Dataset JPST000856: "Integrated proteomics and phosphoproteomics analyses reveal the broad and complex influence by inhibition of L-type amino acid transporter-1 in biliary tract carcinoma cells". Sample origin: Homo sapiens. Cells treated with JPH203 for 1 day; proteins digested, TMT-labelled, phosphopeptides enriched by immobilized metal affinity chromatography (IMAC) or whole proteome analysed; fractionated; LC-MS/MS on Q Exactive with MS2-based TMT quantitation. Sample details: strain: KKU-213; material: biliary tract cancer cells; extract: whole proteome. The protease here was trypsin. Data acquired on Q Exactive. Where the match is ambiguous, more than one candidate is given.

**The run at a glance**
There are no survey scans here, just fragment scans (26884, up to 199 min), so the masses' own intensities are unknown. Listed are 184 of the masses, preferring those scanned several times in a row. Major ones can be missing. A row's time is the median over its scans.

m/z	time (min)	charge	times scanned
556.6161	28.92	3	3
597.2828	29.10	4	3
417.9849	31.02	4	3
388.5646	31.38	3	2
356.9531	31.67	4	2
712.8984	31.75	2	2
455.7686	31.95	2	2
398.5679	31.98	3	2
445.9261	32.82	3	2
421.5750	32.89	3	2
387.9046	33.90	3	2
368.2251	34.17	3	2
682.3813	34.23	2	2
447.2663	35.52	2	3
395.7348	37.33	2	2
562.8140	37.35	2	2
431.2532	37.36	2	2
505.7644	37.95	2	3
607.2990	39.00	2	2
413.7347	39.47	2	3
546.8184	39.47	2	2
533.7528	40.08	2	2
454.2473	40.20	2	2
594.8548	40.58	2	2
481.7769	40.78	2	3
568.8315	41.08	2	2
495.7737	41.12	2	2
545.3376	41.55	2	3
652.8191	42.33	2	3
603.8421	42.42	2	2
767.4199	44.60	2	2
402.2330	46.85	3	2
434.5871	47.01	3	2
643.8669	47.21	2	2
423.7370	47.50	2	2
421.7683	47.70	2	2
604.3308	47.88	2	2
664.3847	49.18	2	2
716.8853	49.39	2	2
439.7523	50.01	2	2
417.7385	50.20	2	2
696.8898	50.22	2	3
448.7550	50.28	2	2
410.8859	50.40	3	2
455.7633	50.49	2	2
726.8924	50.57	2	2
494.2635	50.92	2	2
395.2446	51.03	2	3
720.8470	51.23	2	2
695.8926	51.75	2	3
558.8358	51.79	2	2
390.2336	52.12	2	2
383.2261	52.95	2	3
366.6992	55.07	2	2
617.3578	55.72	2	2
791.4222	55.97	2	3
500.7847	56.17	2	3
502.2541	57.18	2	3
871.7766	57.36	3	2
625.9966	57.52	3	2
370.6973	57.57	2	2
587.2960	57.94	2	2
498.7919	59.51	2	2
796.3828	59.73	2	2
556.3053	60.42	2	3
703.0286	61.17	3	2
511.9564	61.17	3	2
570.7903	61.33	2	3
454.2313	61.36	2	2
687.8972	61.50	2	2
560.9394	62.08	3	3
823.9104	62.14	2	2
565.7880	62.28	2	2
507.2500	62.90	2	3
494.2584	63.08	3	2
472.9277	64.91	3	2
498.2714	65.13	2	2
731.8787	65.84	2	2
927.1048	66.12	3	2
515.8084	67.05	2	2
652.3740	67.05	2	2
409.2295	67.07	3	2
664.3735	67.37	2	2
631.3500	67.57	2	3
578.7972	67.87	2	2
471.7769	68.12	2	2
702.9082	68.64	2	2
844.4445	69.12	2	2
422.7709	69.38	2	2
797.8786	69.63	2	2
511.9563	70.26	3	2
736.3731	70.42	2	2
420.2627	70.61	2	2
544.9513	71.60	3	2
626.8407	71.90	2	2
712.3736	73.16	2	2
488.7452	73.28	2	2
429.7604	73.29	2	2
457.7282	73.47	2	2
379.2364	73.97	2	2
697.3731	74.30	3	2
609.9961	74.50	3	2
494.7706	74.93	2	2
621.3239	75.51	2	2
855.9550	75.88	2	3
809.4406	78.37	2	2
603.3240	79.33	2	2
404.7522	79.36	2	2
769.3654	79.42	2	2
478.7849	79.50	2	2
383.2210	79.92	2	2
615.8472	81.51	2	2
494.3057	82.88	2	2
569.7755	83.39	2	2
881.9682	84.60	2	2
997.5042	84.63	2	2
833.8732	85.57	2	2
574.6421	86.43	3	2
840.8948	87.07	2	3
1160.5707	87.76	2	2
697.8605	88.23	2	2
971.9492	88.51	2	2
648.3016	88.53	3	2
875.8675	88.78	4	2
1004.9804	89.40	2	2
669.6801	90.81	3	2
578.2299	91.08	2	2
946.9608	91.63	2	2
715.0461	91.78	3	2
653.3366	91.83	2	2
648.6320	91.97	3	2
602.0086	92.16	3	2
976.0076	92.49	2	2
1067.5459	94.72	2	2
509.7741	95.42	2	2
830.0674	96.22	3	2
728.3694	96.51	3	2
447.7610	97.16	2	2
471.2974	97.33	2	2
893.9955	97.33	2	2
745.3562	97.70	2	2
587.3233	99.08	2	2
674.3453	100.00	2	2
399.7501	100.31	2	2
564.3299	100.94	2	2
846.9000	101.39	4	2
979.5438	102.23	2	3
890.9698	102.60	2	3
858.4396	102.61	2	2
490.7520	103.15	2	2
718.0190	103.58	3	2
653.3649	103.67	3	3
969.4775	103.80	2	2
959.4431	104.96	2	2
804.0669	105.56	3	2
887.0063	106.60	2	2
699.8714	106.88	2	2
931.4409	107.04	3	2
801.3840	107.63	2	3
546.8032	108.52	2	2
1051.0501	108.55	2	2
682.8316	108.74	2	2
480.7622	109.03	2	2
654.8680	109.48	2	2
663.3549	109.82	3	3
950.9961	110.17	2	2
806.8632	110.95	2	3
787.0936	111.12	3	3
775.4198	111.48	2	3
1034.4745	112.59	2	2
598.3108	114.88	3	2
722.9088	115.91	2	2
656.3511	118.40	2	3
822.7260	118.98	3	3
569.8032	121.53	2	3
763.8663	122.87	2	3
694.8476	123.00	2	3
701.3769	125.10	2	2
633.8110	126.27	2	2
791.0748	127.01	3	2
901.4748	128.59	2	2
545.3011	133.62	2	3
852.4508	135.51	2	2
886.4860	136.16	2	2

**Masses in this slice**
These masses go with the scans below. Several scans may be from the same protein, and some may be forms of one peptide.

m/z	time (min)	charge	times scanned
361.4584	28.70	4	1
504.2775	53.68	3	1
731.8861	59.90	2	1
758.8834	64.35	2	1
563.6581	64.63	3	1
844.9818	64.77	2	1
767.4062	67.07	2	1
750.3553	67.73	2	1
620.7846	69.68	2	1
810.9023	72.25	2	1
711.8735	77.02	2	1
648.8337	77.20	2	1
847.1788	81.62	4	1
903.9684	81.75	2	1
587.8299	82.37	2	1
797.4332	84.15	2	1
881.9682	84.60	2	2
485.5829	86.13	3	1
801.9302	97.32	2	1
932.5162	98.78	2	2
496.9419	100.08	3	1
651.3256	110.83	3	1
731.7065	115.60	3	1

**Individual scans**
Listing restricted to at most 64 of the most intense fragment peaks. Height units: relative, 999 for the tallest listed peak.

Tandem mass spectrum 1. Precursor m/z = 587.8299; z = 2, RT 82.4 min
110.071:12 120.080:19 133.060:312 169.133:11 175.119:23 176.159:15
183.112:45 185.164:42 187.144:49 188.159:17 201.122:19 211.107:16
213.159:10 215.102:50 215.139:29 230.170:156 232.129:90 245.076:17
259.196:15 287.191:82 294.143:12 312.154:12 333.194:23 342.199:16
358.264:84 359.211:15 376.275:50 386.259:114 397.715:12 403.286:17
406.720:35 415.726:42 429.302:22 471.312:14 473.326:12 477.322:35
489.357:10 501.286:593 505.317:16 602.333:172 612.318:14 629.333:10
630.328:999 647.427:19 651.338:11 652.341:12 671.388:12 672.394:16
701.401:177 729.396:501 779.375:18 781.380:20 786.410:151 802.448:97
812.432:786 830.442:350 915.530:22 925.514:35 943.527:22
Shortlist:
#1 (+229.16)-GVDEVTIVN - 99%
From: Annexin A2 (ANXA2, P07355) (or a close relative)
Peak labels:
133.06 y1
232.13 y2
287.19 b1
386.26 b2
501.29 b3
630.33 b4
729.40 b5
830.44 b6
943.53 b7
215.10 y2-NH3
612.32 b4-H2O
812.43 b6-H2O
925.51 b7-H2O
259.20 a1
358.26 a2
602.33 a4
701.40 a5
802.45 a6
915.53 a7
183.11 int VT-H2O
185.16 int IV-CO
187.14 int TI-CO
201.12 int VT
213.16 int IV
215.14 int TI
245.08 int DE
230.17 intact tag

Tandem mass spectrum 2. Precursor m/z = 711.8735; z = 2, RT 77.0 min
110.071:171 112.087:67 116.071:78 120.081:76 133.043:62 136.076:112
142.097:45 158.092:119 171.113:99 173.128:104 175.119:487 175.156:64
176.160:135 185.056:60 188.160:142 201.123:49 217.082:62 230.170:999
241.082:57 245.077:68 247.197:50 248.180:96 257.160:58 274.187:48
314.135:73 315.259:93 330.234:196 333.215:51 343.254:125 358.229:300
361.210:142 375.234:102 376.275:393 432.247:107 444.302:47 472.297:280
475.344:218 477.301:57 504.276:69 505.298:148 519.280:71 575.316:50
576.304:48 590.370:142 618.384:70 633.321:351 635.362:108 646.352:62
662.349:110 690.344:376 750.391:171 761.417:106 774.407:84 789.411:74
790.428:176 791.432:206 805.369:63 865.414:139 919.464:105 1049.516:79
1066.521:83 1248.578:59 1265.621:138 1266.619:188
Shortlist:
#1 (+229.16)-QFLGEY(+79.97)K(+229.16) - 90%
From: Serine/threonine-protein kinase SMG1 (SMG1, Q96Q15)
Peak labels:
376.28 y1
805.37 y4
358.23 b1
505.30 b2
618.38 b3
330.23 a1
477.30 a2
120.08 immonium F
136.08 immonium Y
230.17 intact tag

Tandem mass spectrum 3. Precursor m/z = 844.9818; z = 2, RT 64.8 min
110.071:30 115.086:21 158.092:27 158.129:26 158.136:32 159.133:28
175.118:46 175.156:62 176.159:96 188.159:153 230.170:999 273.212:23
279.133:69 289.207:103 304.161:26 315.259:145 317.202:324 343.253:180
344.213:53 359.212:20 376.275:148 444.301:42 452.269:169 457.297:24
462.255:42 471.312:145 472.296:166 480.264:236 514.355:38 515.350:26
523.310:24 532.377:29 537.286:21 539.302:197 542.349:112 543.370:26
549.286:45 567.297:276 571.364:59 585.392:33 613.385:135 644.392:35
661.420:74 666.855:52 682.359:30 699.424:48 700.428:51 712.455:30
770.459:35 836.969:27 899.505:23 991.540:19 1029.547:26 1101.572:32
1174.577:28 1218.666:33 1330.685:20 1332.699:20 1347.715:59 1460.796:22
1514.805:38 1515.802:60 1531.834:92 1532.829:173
Shortlist:
#1 (+229.16)-LEVQAEEERK(+229.16) - 99%
From: Pinin (PNN, Q9H307)
Peak labels:
376.28 y1
532.38 y2
661.42 y3
343.25 b1
472.30 b2
571.36 b3
699.42 b4
770.46 b5
899.51 b6
515.35 y2-NH3
644.39 y3-NH3
1101.57 y7-NH3
315.26 a1
444.30 a2
543.37 a3
230.17 intact tag

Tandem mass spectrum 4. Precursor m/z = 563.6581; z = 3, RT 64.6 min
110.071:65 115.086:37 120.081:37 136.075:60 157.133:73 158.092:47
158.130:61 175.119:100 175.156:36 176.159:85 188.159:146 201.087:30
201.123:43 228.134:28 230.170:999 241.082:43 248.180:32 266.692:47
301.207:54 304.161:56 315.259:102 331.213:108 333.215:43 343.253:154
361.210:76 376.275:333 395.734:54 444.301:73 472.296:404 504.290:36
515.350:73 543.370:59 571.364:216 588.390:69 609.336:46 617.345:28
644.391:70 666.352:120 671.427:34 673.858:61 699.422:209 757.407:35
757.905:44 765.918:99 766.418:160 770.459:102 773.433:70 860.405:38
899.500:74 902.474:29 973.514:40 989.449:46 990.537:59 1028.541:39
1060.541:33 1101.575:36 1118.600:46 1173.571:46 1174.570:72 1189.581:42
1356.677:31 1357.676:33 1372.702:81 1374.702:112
The same neutral mass as scan 3, in a different charge state and at about the same time. The peaks in common include scan 3's b1, b2, b3, b4, b5, b6 and y1.
Shortlist:
#1 (+229.16)-LEVQAEEERK(+229.16) - 99%
From: Pinin (PNN, Q9H307)
Peak labels:
376.28 y1
266.69 y2++
331.21 y3++
395.73 y4++
990.54 y6
1118.60 y7
609.34 y8++
673.86 y9++
343.25 b1
472.30 b2
571.36 b3
699.42 b4
770.46 b5
899.50 b6
1028.54 b7
515.35 y2-NH3
644.39 y3-NH3
773.43 y4-NH3
902.47 y5-NH3
973.51 y6-NH3
1101.58 y7-NH3
315.26 a1
444.30 a2
543.37 a3
671.43 a4
201.09 int AE
228.13 int VQ
230.17 intact tag

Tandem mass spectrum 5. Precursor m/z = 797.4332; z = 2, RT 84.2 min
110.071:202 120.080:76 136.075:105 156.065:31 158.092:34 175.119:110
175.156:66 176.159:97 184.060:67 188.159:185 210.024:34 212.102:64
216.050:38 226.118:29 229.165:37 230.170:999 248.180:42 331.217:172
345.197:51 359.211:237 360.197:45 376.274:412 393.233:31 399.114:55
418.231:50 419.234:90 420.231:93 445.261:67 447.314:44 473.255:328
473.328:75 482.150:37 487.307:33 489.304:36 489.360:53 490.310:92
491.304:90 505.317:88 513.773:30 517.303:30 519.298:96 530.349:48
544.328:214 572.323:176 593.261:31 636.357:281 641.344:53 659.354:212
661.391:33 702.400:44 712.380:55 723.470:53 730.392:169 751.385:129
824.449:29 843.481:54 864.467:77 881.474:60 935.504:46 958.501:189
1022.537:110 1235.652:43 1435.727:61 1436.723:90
Shortlist:
#1 (+229.16)-ENVSALDMEK(+229.16) - 99%
From: Pinin (PNN, Q9H307)
Peak labels:
376.27 y1
505.32 y2
636.36 y3
751.39 y4
864.47 y5
935.50 y6
1022.54 y7
1235.65 y9
359.21 b1
473.26 b2
572.32 b3
659.35 b4
730.39 b5
843.48 b6
958.50 b7
487.31 y2-H2O
641.34 b4-H2O
712.38 b5-H2O
331.22 a1
445.26 a2
544.33 a3
702.40 a5
230.17 intact tag

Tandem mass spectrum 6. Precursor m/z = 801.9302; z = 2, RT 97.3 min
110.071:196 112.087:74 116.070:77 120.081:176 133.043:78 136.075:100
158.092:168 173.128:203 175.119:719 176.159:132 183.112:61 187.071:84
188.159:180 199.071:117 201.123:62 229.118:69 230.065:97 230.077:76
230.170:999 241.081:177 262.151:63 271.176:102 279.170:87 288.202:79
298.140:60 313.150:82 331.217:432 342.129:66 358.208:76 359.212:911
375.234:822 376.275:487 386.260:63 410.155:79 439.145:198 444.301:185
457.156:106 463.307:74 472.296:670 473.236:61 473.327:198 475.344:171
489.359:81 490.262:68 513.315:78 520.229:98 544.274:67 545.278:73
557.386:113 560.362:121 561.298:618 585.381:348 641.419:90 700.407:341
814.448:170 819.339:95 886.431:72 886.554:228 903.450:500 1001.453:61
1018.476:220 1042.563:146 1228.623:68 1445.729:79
Shortlist:
#1 (+229.16)-ELIN(+0.98)NLDADSLR - 99%
From: S1 RNA-binding domain-containing protein 1 (SRBD1, Q8N5C6)
Peak labels:
175.12 y1
288.20 y2
375.23 y3
490.26 y4
561.30 y5
903.45 y8
1018.48 y9
359.21 b1
472.30 b2
585.38 b3
700.41 b4
814.45 b5
1042.56 b7
1228.62 b9
158.09 y1-NH3
271.18 y2-NH3
358.21 y3-NH3
473.24 y4-NH3
544.27 y5-NH3
886.43 y8-NH3
1001.45 y9-NH3
331.22 a1
444.30 a2
557.39 a3
173.13 int SL-CO
183.11 int SL-H2O
187.07 int DA
201.12 int SL
229.12 int IN(+0.98)
230.08 int N(+0.98)N
112.09 immonium R-NH3
230.17 intact tag

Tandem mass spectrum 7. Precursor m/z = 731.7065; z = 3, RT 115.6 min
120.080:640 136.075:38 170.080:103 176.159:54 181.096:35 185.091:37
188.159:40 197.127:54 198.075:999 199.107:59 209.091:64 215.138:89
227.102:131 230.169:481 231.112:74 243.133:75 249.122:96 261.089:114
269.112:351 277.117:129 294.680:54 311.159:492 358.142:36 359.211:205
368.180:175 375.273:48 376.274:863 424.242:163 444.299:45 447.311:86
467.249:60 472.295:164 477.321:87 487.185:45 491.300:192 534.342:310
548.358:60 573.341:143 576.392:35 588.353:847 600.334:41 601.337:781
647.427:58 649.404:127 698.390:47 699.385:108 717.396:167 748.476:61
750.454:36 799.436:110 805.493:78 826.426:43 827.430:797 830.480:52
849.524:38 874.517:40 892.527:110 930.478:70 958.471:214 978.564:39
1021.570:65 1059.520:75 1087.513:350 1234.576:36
Shortlist:
#1 (+229.16)-ELEPEMEFEIEPDK(+229.16) - 99%
From: Pinin (PNN, Q9H307)
Peak labels:
376.27 y1
491.30 y2
588.35 y3
294.68 y3++
717.40 y4
830.48 y5
359.21 b1
472.30 b2
601.34 b3
698.39 b4
827.43 b5
958.47 b6
1087.51 b7
1234.58 b8
699.39 y4-H2O
444.30 a2
573.34 a3
799.44 a5
930.48 a6
1059.52 a7
199.11 int EP-CO
209.09 int EP-H2O
215.14 int LE-CO
227.10 int EP
243.13 int LE
249.12 int EF-CO
261.09 int EM
277.12 int EF
358.14 int PEM
487.19 int EPEM
120.08 immonium F
230.17 intact tag

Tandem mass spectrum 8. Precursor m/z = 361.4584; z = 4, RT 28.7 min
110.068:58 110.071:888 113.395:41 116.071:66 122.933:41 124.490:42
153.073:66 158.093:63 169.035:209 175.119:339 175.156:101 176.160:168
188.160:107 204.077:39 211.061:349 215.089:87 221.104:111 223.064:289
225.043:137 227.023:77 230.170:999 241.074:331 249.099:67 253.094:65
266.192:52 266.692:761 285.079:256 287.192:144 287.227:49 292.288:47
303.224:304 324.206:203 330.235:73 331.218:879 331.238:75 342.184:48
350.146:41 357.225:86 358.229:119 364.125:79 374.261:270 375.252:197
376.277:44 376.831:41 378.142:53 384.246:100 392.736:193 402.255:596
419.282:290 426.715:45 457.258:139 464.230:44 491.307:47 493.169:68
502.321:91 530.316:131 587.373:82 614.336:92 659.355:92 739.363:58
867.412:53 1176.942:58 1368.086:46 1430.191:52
Shortlist:
#1 (+229.16)-TAQEHDK(+229.16)R - 99%
From: Vacuolar protein sorting-associated protein VTA1 homolog (VTA1, Q9NP79)
Peak labels:
175.12 y1
266.69 y2++
324.21 y3++
392.74 y4++
457.26 y5++
331.22 b1
402.26 b2
530.32 b3
659.36 b4
158.09 y1-NH3
384.25 b2-H2O
303.22 a1
374.26 a2
502.32 a3
253.09 int HD
110.07 immonium H
230.17 intact tag

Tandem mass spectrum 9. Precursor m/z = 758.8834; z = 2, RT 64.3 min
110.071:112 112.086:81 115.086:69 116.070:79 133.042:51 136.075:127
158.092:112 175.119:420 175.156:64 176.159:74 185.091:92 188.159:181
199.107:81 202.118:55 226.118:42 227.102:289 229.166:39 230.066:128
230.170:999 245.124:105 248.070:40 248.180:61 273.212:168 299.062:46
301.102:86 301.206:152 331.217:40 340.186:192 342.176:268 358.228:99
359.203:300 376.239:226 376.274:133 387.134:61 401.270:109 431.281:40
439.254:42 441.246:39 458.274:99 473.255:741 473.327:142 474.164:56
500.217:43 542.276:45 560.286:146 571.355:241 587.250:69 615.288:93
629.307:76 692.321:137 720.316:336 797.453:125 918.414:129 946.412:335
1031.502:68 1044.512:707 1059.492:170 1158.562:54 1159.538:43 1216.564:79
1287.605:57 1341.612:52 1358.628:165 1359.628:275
Shortlist:
#1 (+229.16)-AGN(+0.98)SC(+57.02)PELVPSR - 99%
From: Transforming acidic coiled-coil-containing protein 1 (TACC1, O75410)
Peak labels:
175.12 y1
359.20 y3
458.27 y4
571.36 y5
797.45 y7
1044.51 y9
1159.54 y10
1216.56 y11
301.21 b1
358.23 b2
473.26 b3
560.29 b4
720.32 b5
946.41 b7
1059.49 b8
1158.56 b9
158.09 y1-NH3
245.12 y2-NH3
342.18 y3-NH3
441.25 y4-NH3
542.28 b4-H2O
273.21 a1
692.32 a5
918.41 a7
1031.50 a8
185.09 int PS
199.11 int PE-CO
227.10 int PE
248.07 int SC(+57.02)
340.19 int PEL
387.13 int C(+57.02)PE
439.25 int PELV
474.16 int SC(+57.02)PE
500.22 int C(+57.02)PEL
112.09 immonium R-NH3
133.04 immonium C(cam)
230.17 intact tag

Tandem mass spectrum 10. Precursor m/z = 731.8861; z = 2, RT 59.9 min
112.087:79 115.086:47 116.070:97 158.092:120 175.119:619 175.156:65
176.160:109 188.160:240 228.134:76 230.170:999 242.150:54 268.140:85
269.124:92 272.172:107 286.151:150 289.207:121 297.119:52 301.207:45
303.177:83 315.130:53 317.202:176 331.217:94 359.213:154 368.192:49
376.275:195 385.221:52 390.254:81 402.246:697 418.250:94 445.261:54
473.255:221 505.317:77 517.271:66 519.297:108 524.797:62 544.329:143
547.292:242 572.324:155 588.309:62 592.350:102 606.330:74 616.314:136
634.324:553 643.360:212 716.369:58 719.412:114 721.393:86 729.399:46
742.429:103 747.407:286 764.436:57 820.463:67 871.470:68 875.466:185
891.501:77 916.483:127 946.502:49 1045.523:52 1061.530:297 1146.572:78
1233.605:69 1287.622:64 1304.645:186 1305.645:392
Shortlist:
#1 (+229.16)-STESLQAN(+0.98)VQR - 99%
From: Large ribosomal subunit protein eL13 (RPL13, P26373)
Peak labels:
175.12 y1
303.18 y2
402.25 y3
517.27 y4
588.31 y5
716.37 y6
916.48 y8
1045.52 y9
1146.57 y10
317.20 b1
418.25 b2
547.29 b3
634.32 b4
747.41 b5
875.47 b6
946.50 b7
1061.53 b8
158.09 y1-NH3
286.15 y2-NH3
385.22 y3-NH3
616.31 b4-H2O
729.40 b5-H2O
289.21 a1
390.25 a2
519.30 a3
606.33 a4
719.41 a5
228.13 int VQ
242.15 int LQ
315.13 int QAN(+0.98)
112.09 immonium R-NH3
230.17 intact tag

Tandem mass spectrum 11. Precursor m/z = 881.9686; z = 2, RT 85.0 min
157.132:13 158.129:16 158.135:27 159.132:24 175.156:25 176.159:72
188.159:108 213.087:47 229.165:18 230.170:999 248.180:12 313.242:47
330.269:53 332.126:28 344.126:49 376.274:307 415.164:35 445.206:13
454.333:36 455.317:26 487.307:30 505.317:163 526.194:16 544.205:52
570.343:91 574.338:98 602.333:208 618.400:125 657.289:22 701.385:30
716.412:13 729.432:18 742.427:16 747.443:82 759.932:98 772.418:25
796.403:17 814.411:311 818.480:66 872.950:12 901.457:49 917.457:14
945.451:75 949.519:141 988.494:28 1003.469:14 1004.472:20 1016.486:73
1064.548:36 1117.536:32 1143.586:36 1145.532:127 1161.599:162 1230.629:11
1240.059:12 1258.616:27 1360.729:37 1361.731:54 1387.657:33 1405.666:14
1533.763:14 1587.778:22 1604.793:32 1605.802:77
Shortlist:
#1 (+42.01)-SDK(+229.16)PDMAEIEK(+229.16) - 99%
From: Thymosin beta-4 (TMSB4X, P62328)
Peak labels:
376.27 y1
505.32 y2
618.40 y3
747.44 y4
818.48 y5
949.52 y6
1064.55 y7
1161.60 y8
759.93 y9++
602.33 b3
814.41 b5
945.45 b6
1016.49 b7
1145.53 b8
1258.62 b9
1387.66 b10
487.31 y2-H2O
729.43 y4-H2O
1143.59 y8-H2O
796.40 b5-H2O
574.34 a3
917.46 a6
988.49 a7
1117.54 a8
213.09 int PD
332.13 int MAE
344.13 int PDM
415.16 int PDMA
455.32 int K(+229.16)P
544.21 int PDMAE
570.34 int DK(+229.16)P
657.29 int PDMAEI
701.39 int K(+229.16)PDM
230.17 intact tag

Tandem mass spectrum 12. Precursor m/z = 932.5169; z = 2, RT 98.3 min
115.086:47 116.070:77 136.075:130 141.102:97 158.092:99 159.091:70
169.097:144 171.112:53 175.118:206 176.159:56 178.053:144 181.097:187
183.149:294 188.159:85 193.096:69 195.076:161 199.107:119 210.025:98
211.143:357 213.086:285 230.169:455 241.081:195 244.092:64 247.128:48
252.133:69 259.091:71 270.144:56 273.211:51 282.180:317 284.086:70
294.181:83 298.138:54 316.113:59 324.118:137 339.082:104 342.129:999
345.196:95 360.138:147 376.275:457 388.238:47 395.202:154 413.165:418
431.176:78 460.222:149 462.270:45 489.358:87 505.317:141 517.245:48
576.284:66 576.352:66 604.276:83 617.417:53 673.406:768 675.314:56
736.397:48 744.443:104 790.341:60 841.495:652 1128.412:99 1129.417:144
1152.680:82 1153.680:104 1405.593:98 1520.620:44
Shortlist:
#1 (+42.01)-SETAPLAPTIPAPAEK(+229.16) - 99%
From: Histone H1.3 (H1-3, P16402)
Peak labels:
376.28 y1
505.32 y2
576.35 y3
673.41 y4
744.44 y5
841.50 y6
1152.68 y9
259.09 b2
360.14 b3
431.18 b4
241.08 b2-H2O
342.13 b3-H2O
413.17 b4-H2O
141.10 int AP-CO
169.10 int AP
171.11 int PT-CO
181.10 int PT-H2O
183.15 int PL-CO
199.11 int PT
211.14 int PL
252.13 int TAP-H2O
270.14 int TAP
282.18 int APL
298.14 int PAE
230.17 intact tag
1153.68 y9 isotope

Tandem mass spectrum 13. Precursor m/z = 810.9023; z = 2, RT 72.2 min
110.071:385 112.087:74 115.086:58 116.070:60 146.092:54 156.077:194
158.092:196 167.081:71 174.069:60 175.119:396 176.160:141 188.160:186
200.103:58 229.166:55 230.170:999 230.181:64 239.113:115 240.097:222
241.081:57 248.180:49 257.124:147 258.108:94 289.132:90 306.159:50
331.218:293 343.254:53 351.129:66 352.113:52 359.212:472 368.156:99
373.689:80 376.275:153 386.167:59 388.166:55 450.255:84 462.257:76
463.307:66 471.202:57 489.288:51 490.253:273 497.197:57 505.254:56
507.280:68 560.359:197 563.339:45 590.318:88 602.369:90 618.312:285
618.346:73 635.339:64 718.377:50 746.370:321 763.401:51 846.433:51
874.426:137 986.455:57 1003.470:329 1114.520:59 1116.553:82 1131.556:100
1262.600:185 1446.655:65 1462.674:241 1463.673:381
Shortlist:
#1 (+229.16)-EMQQQELAQMR - 99%
From: Transcription initiation factor TFIID subunit 4 (TAF4, O00268)
Peak labels:
175.12 y1
306.16 y2
505.25 y4
1131.56 y9
1262.60 y10
359.21 b1
490.25 b2
618.31 b3
746.37 b4
874.43 b5
1003.47 b6
1116.55 b7
158.09 y1-NH3
289.13 y2-NH3
1114.52 y9-NH3
331.22 a1
462.26 a2
590.32 a3
718.38 a4
846.43 a5
200.10 int AQ
240.10 int QE-H2O
257.12 int QQ
258.11 int QE
368.16 int QQE-H2O
386.17 int QQE
388.17 int MQQ
112.09 immonium R-NH3
230.17 intact tag

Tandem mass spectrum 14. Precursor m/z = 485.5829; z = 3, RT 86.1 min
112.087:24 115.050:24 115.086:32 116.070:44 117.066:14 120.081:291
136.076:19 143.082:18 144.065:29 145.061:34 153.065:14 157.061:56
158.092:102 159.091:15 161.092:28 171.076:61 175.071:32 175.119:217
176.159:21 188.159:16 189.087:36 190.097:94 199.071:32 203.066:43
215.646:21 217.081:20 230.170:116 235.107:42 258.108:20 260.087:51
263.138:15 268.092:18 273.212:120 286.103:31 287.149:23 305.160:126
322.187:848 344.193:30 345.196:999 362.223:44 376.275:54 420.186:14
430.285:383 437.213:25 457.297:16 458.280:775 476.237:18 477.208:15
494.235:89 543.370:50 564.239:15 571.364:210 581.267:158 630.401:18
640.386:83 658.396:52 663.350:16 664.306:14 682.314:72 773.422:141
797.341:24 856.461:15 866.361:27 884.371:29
Shortlist:
#1 (+229.16)-DIISDTSGDFR - 99%
From: Annexin A2 (ANXA2, P07355) (or a close relative)
Peak labels:
175.12 y1
322.19 y2
437.21 y3
494.24 y4
581.27 y5
682.31 y6
797.34 y7
884.37 y8
345.20 b1
458.28 b2
571.36 b3
658.40 b4
773.42 b5
158.09 y1-NH3
305.16 y2-NH3
420.19 y3-NH3
477.21 y4-NH3
564.24 y5-NH3
664.31 y6-H2O
866.36 y8-H2O
640.39 b4-H2O
856.46 b6-H2O
430.29 a2
543.37 a3
630.40 a4
117.07 int SG-CO
145.06 int SG
161.09 int TS-CO
171.08 int TS-H2O
175.07 int SD-CO
189.09 int TS
199.07 int DT-H2O
203.07 int SD
217.08 int DT
260.09 int SGD
112.09 immonium R-NH3
120.08 immonium F
230.17 intact tag

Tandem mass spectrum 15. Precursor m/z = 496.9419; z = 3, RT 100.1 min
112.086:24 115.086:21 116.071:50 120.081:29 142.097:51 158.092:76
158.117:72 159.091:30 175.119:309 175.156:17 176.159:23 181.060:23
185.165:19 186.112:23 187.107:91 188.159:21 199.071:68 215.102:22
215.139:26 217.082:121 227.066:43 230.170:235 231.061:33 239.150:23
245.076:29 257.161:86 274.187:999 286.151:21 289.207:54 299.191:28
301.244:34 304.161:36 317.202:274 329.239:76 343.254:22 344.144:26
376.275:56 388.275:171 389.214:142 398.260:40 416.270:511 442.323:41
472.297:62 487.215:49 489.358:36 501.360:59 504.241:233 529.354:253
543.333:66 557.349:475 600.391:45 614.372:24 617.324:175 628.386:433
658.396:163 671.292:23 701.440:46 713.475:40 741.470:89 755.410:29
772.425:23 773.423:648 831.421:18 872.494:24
Shortlist:
#1 (+229.16)-SVIEDVIN(+0.98)DVR - 99%
From: Transcription initiation factor IIA subunit 1 (GTF2A1, P52655)
Peak labels:
175.12 y1
274.19 y2
389.21 y3
504.24 y4
617.32 y5
831.42 y7
317.20 b1
416.27 b2
529.35 b3
658.40 b4
773.42 b5
872.49 b6
158.09 y1-NH3
257.16 y2-NH3
487.22 y4-NH3
398.26 b2-H2O
755.41 b5-H2O
289.21 a1
388.28 a2
501.36 a3
187.11 int DV-CO
215.10 int DV
217.08 int ED-CO
227.07 int ED-H2O
231.06 int N(+0.98)D
245.08 int ED
344.14 int EDV
112.09 immonium R-NH3
230.17 intact tag

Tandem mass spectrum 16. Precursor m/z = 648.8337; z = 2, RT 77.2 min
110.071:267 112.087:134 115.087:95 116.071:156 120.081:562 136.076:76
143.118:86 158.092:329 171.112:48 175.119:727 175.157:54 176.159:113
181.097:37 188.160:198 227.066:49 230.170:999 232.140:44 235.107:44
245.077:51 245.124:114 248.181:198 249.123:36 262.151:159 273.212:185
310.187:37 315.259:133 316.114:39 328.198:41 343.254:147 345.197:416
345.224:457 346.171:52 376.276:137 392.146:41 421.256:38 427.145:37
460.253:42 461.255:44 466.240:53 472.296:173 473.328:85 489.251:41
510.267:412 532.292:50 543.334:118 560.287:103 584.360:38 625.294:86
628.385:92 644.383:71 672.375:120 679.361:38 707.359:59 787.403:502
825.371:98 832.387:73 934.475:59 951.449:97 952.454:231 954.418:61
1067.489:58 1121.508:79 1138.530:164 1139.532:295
Shortlist:
#1 (+229.16)-IEAEDFTSR - 99%
From: Transcription initiation factor TFIID subunit 4 (TAF4, O00268)
Peak labels:
175.12 y1
262.15 y2
510.27 y4
625.29 y5
825.37 y7
954.42 y8
343.25 b1
472.30 b2
543.33 b3
672.38 b4
787.40 b5
934.48 b6
158.09 y1-NH3
245.12 y2-NH3
346.17 y3-NH3
315.26 a1
644.38 a4
316.11 int AED
392.15 int EDF
112.09 immonium R-NH3
120.08 immonium F
230.17 intact tag

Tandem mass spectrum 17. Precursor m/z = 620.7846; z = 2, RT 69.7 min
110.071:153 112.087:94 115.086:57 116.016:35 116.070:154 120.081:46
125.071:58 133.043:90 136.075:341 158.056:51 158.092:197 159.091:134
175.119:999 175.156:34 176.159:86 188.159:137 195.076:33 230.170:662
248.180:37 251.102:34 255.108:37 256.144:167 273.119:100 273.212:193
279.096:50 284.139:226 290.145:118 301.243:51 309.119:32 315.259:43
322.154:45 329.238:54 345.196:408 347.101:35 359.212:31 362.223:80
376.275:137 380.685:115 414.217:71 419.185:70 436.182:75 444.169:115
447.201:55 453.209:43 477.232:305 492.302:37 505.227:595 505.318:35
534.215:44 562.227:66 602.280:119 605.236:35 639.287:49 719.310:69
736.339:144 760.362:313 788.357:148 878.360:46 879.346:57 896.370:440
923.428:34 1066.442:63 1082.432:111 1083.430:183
Shortlist:
#1 (+229.16)-DC(+57.02)PWYDR - 99%
From: Cleavage and polyadenylation specificity factor subunit 4 (CPSF4, O95639)
Peak labels:
175.12 y1
290.15 y2
453.21 y3
639.29 y4
736.34 y5
896.37 y6
345.20 b1
505.23 b2
602.28 b3
788.36 b4
1066.44 b6
158.09 y1-NH3
273.12 y2-NH3
436.18 y3-NH3
719.31 y5-NH3
878.36 y6-H2O
879.35 y6-NH3
477.23 a2
760.36 a4
251.10 int YD-CO
256.14 int PW-CO
279.10 int YD
284.14 int PW
444.17 int C(+57.02)PW
447.20 int PWY
562.23 int PWYD
112.09 immonium R-NH3
133.04 immonium C(cam)
136.08 immonium Y
159.09 immonium W
230.17 intact tag

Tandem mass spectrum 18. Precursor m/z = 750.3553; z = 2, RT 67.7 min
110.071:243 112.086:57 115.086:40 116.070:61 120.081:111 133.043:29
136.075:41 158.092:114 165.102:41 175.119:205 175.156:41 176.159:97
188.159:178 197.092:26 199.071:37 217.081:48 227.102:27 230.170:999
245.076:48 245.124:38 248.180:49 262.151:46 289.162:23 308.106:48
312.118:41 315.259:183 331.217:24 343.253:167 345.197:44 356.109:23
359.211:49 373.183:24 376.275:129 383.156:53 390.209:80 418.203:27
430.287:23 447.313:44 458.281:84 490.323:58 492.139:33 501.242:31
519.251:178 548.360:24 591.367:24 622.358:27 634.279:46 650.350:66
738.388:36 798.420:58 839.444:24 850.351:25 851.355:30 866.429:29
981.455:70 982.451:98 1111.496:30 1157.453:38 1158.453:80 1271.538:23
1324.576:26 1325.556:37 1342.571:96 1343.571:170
Shortlist:
#1 (+229.16)-IFC(+57.02)SEDEQSR - 99%
From: Growth factor receptor-bound protein 7 (GRB7, Q14451)
Peak labels:
175.12 y1
262.15 y2
390.21 y3
519.25 y4
634.28 y5
850.35 y7
1157.45 y9
343.25 b1
490.32 b2
650.35 b3
866.43 b5
981.46 b6
158.09 y1-NH3
245.12 y2-NH3
373.18 y3-NH3
501.24 y4-H2O
315.26 a1
622.36 a3
492.14 int C(+57.02)SED
112.09 immonium R-NH3
120.08 immonium F
133.04 immonium C(cam)
230.17 intact tag

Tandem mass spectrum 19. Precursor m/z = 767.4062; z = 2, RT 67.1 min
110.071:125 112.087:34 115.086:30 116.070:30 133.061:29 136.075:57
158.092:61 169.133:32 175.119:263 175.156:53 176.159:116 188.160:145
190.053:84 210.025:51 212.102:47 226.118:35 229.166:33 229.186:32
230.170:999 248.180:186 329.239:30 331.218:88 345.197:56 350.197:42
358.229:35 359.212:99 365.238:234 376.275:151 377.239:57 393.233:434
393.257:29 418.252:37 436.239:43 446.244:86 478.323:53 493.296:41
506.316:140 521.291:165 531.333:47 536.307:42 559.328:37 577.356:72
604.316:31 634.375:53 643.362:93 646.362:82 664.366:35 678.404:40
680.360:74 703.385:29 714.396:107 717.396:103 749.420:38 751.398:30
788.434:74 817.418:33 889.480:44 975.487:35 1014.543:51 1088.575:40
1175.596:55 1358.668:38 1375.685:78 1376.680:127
Shortlist:
#1 (+229.16)-ESLSAATAQAAER - 99%
From: Intermembrane lipid transfer protein VPS13C (VPS13C, Q709C8)
Peak labels:
175.12 y1
817.42 y8
975.49 y10
1175.60 y12
359.21 b1
446.24 b2
559.33 b3
646.36 b4
717.40 b5
788.43 b6
889.48 b7
1088.58 b9
158.09 y1-NH3
331.22 a1
418.25 a2
531.33 a3
112.09 immonium R-NH3
230.17 intact tag

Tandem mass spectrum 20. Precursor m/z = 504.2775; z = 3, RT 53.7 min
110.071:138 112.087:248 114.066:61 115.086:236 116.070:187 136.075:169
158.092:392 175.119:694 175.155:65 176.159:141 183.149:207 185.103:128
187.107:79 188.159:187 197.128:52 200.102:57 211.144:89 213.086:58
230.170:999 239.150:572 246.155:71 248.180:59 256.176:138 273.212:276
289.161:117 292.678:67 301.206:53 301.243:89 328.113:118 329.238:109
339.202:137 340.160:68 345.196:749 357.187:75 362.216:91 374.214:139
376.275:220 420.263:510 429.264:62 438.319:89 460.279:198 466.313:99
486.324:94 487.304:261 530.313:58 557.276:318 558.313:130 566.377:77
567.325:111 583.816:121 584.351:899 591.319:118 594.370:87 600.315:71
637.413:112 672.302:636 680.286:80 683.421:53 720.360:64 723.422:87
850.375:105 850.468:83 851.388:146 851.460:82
Shortlist:
#1 (+229.16)-DPN(+0.98)DVRPIQAR - 95%
From: Pinin (PNN, Q9H307)
Peak labels:
175.12 y1
246.16 y2
374.21 y3
584.35 y5
292.68 y5++
420.26 y7++
583.82 y10++
345.20 b1
557.28 b3
672.30 b4
158.09 y1-NH3
357.19 y3-NH3
567.33 y5-NH3
723.42 y6-NH3
362.22 y6-NH3++
183.15 int PI-CO
200.10 int QA
211.14 int PI
213.09 int PN(+0.98)
256.18 int VR
328.11 int PN(+0.98)D
339.20 int PIQ
466.31 int VRPI
112.09 immonium R-NH3
230.17 intact tag

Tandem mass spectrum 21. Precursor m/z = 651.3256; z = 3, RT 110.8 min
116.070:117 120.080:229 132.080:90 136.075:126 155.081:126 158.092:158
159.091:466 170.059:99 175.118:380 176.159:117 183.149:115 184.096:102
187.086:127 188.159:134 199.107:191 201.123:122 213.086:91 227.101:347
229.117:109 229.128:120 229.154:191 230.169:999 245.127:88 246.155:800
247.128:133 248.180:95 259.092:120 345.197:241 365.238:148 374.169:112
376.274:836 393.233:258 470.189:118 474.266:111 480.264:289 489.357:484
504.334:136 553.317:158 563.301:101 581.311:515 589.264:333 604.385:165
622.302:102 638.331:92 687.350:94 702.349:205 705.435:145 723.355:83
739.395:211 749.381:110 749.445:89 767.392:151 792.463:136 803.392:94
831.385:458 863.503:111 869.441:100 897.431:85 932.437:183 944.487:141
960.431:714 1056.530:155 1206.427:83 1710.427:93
Shortlist:
#1 (+229.16)-YSTWEPEENILDAR - 95%
From: Chromobox protein homolog 8 (CBX8, Q9HC52)
Peak labels:
175.12 y1
246.16 y2
474.27 y4
1056.53 y9
393.23 b1
480.26 b2
581.31 b3
767.39 b4
158.09 y1-NH3
229.13 y2-NH3
563.30 b3-H2O
749.38 b4-H2O
365.24 a1
553.32 a3
739.40 a4
470.19 int PEEN
136.08 immonium Y
159.09 immonium W
230.17 intact tag

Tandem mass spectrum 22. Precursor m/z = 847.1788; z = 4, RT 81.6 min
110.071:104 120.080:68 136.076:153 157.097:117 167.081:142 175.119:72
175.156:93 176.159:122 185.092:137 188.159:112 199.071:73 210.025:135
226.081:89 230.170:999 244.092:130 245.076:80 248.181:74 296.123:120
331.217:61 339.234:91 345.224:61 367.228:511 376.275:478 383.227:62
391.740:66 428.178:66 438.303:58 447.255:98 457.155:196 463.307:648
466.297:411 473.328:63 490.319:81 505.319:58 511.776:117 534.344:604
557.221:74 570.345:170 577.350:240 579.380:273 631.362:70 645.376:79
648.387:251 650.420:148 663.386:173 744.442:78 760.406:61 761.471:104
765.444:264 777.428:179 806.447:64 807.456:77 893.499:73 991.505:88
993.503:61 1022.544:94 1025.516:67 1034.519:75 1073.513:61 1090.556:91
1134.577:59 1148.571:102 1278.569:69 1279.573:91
Shortlist:
#1 (+229.16)-HVIADQEVMETNRVESVEPSENEASK(+229.16) - 99%
From: Pinin (PNN, Q9H307)
Peak labels:
376.28 y1
463.31 y2
534.34 y3
663.39 y4
777.43 y5
993.50 y7
1090.56 y8
367.23 b1
466.30 b2
579.38 b3
650.42 b4
765.44 b5
383.23 b5++
893.50 b6
447.26 b6++
1022.54 b7
511.78 b7++
1034.52 b16++
1148.57 b18++
645.38 y4-H2O
760.41 y5-NH3
1025.52 b16-H2O++
339.23 a1
438.30 a2
157.10 int PS-CO
167.08 int PS-H2O
185.09 int PS
244.09 int DQ
428.18 int PSEN
557.22 int PSENE
110.07 immonium H
230.17 intact tag

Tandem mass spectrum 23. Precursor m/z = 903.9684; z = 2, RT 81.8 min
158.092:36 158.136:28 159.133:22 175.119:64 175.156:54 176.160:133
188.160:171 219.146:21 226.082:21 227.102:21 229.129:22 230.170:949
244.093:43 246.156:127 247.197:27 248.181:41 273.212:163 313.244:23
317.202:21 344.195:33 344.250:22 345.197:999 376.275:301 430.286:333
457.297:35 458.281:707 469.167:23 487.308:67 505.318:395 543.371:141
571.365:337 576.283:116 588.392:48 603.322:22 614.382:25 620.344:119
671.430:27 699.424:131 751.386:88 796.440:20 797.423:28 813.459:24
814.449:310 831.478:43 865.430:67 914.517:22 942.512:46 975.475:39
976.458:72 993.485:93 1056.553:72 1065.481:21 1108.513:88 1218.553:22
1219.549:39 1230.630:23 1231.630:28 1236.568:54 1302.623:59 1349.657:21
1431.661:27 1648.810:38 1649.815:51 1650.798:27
Shortlist:
#1 (+229.16)-DLIQDQNMDEK(+229.16) - 99%
From: Pinin (PNN, Q9H307)
Peak labels:
376.28 y1
505.32 y2
620.34 y3
751.39 y4
865.43 y5
993.49 y6
1108.51 y7
1236.57 y8
1349.66 y9
345.20 b1
458.28 b2
571.37 b3
699.42 b4
814.45 b5
942.51 b6
1056.55 b7
1302.62 b9
1431.66 b10
487.31 y2-H2O
603.32 y3-NH3
975.48 y6-H2O
976.46 y6-NH3
1218.55 y8-H2O
1219.55 y8-NH3
796.44 b5-H2O
797.42 b5-NH3
317.20 a1
430.29 a2
543.37 a3
671.43 a4
914.52 a6
244.09 int QD
230.17 intact tag

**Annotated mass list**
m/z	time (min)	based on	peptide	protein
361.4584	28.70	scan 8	(+229.16)-TAQEHDK(+229.16)R	VTA1
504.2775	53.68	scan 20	(+229.16)-DPN(+0.98)DVRPIQAR	PNN
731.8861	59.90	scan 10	(+229.16)-STESLQAN(+0.98)VQR	RPL13
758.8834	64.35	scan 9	(+229.16)-AGN(+0.98)SC(+57.02)PELVPSR	TACC1
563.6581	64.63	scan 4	(+229.16)-LEVQAEEERK(+229.16)	PNN
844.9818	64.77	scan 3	(+229.16)-LEVQAEEERK(+229.16)	PNN
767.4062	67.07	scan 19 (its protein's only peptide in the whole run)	(+229.16)-ESLSAATAQAAER	VPS13C (rests on one peptide)
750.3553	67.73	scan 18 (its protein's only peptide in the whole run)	(+229.16)-IFC(+57.02)SEDEQSR	GRB7 (rests on one peptide)
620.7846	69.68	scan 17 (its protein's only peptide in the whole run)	(+229.16)-DC(+57.02)PWYDR	CPSF4 (rests on one peptide)
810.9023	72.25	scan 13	(+229.16)-EMQQQELAQMR	TAF4
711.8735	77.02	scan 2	(+229.16)-QFLGEY(+79.97)K(+229.16)	SMG1
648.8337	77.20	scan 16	(+229.16)-IEAEDFTSR	TAF4
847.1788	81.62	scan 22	(+229.16)-HVIADQEVMETNRVESVEPSENEASK(+229.16)	PNN
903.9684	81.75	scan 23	(+229.16)-DLIQDQNMDEK(+229.16)	PNN
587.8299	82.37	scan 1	(+229.16)-GVDEVTIVN	ANXA2 (or a close relative)
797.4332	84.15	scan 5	(+229.16)-ENVSALDMEK(+229.16)	PNN
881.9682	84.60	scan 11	(+42.01)-SDK(+229.16)PDMAEIEK(+229.16)	TMSB4X
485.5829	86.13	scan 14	(+229.16)-DIISDTSGDFR	ANXA2 (or a close relative)
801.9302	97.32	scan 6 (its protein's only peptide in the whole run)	(+229.16)-ELIN(+0.98)NLDADSLR	SRBD1 (rests on one peptide)
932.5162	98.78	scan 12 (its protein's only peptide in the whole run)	(+42.01)-SETAPLAPTIPAPAEK(+229.16)	H1-3 (rests on one peptide)
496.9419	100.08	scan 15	(+229.16)-SVIEDVIN(+0.98)DVR	GTF2A1
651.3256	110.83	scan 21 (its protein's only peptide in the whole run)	(+229.16)-YSTWEPEENILDAR	CBX8 (rests on one peptide)
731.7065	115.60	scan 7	(+229.16)-ELEPEMEFEIEPDK(+229.16)	PNN

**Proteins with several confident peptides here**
- Scans 1 and 14: 2 peptides of Annexin A2 (ANXA2, P07355). These scans cover residues 50-58 and 158-168 of its 339 residues. Each could also come from a close relative.
- Scans 3, 4, 5, 7, 20, 22 and 23: 6 peptides of Pinin (PNN, Q9H307). These scans cover residues 33-43, 127-137, 177-186, 398-437 and 447-456 of its 717 residues.
- Scans 13 and 16: 2 peptides of Transcription initiation factor TFIID subunit 4 (TAF4, O00268). These scans cover residues 632-640 and 990-1000 of its 1085 residues.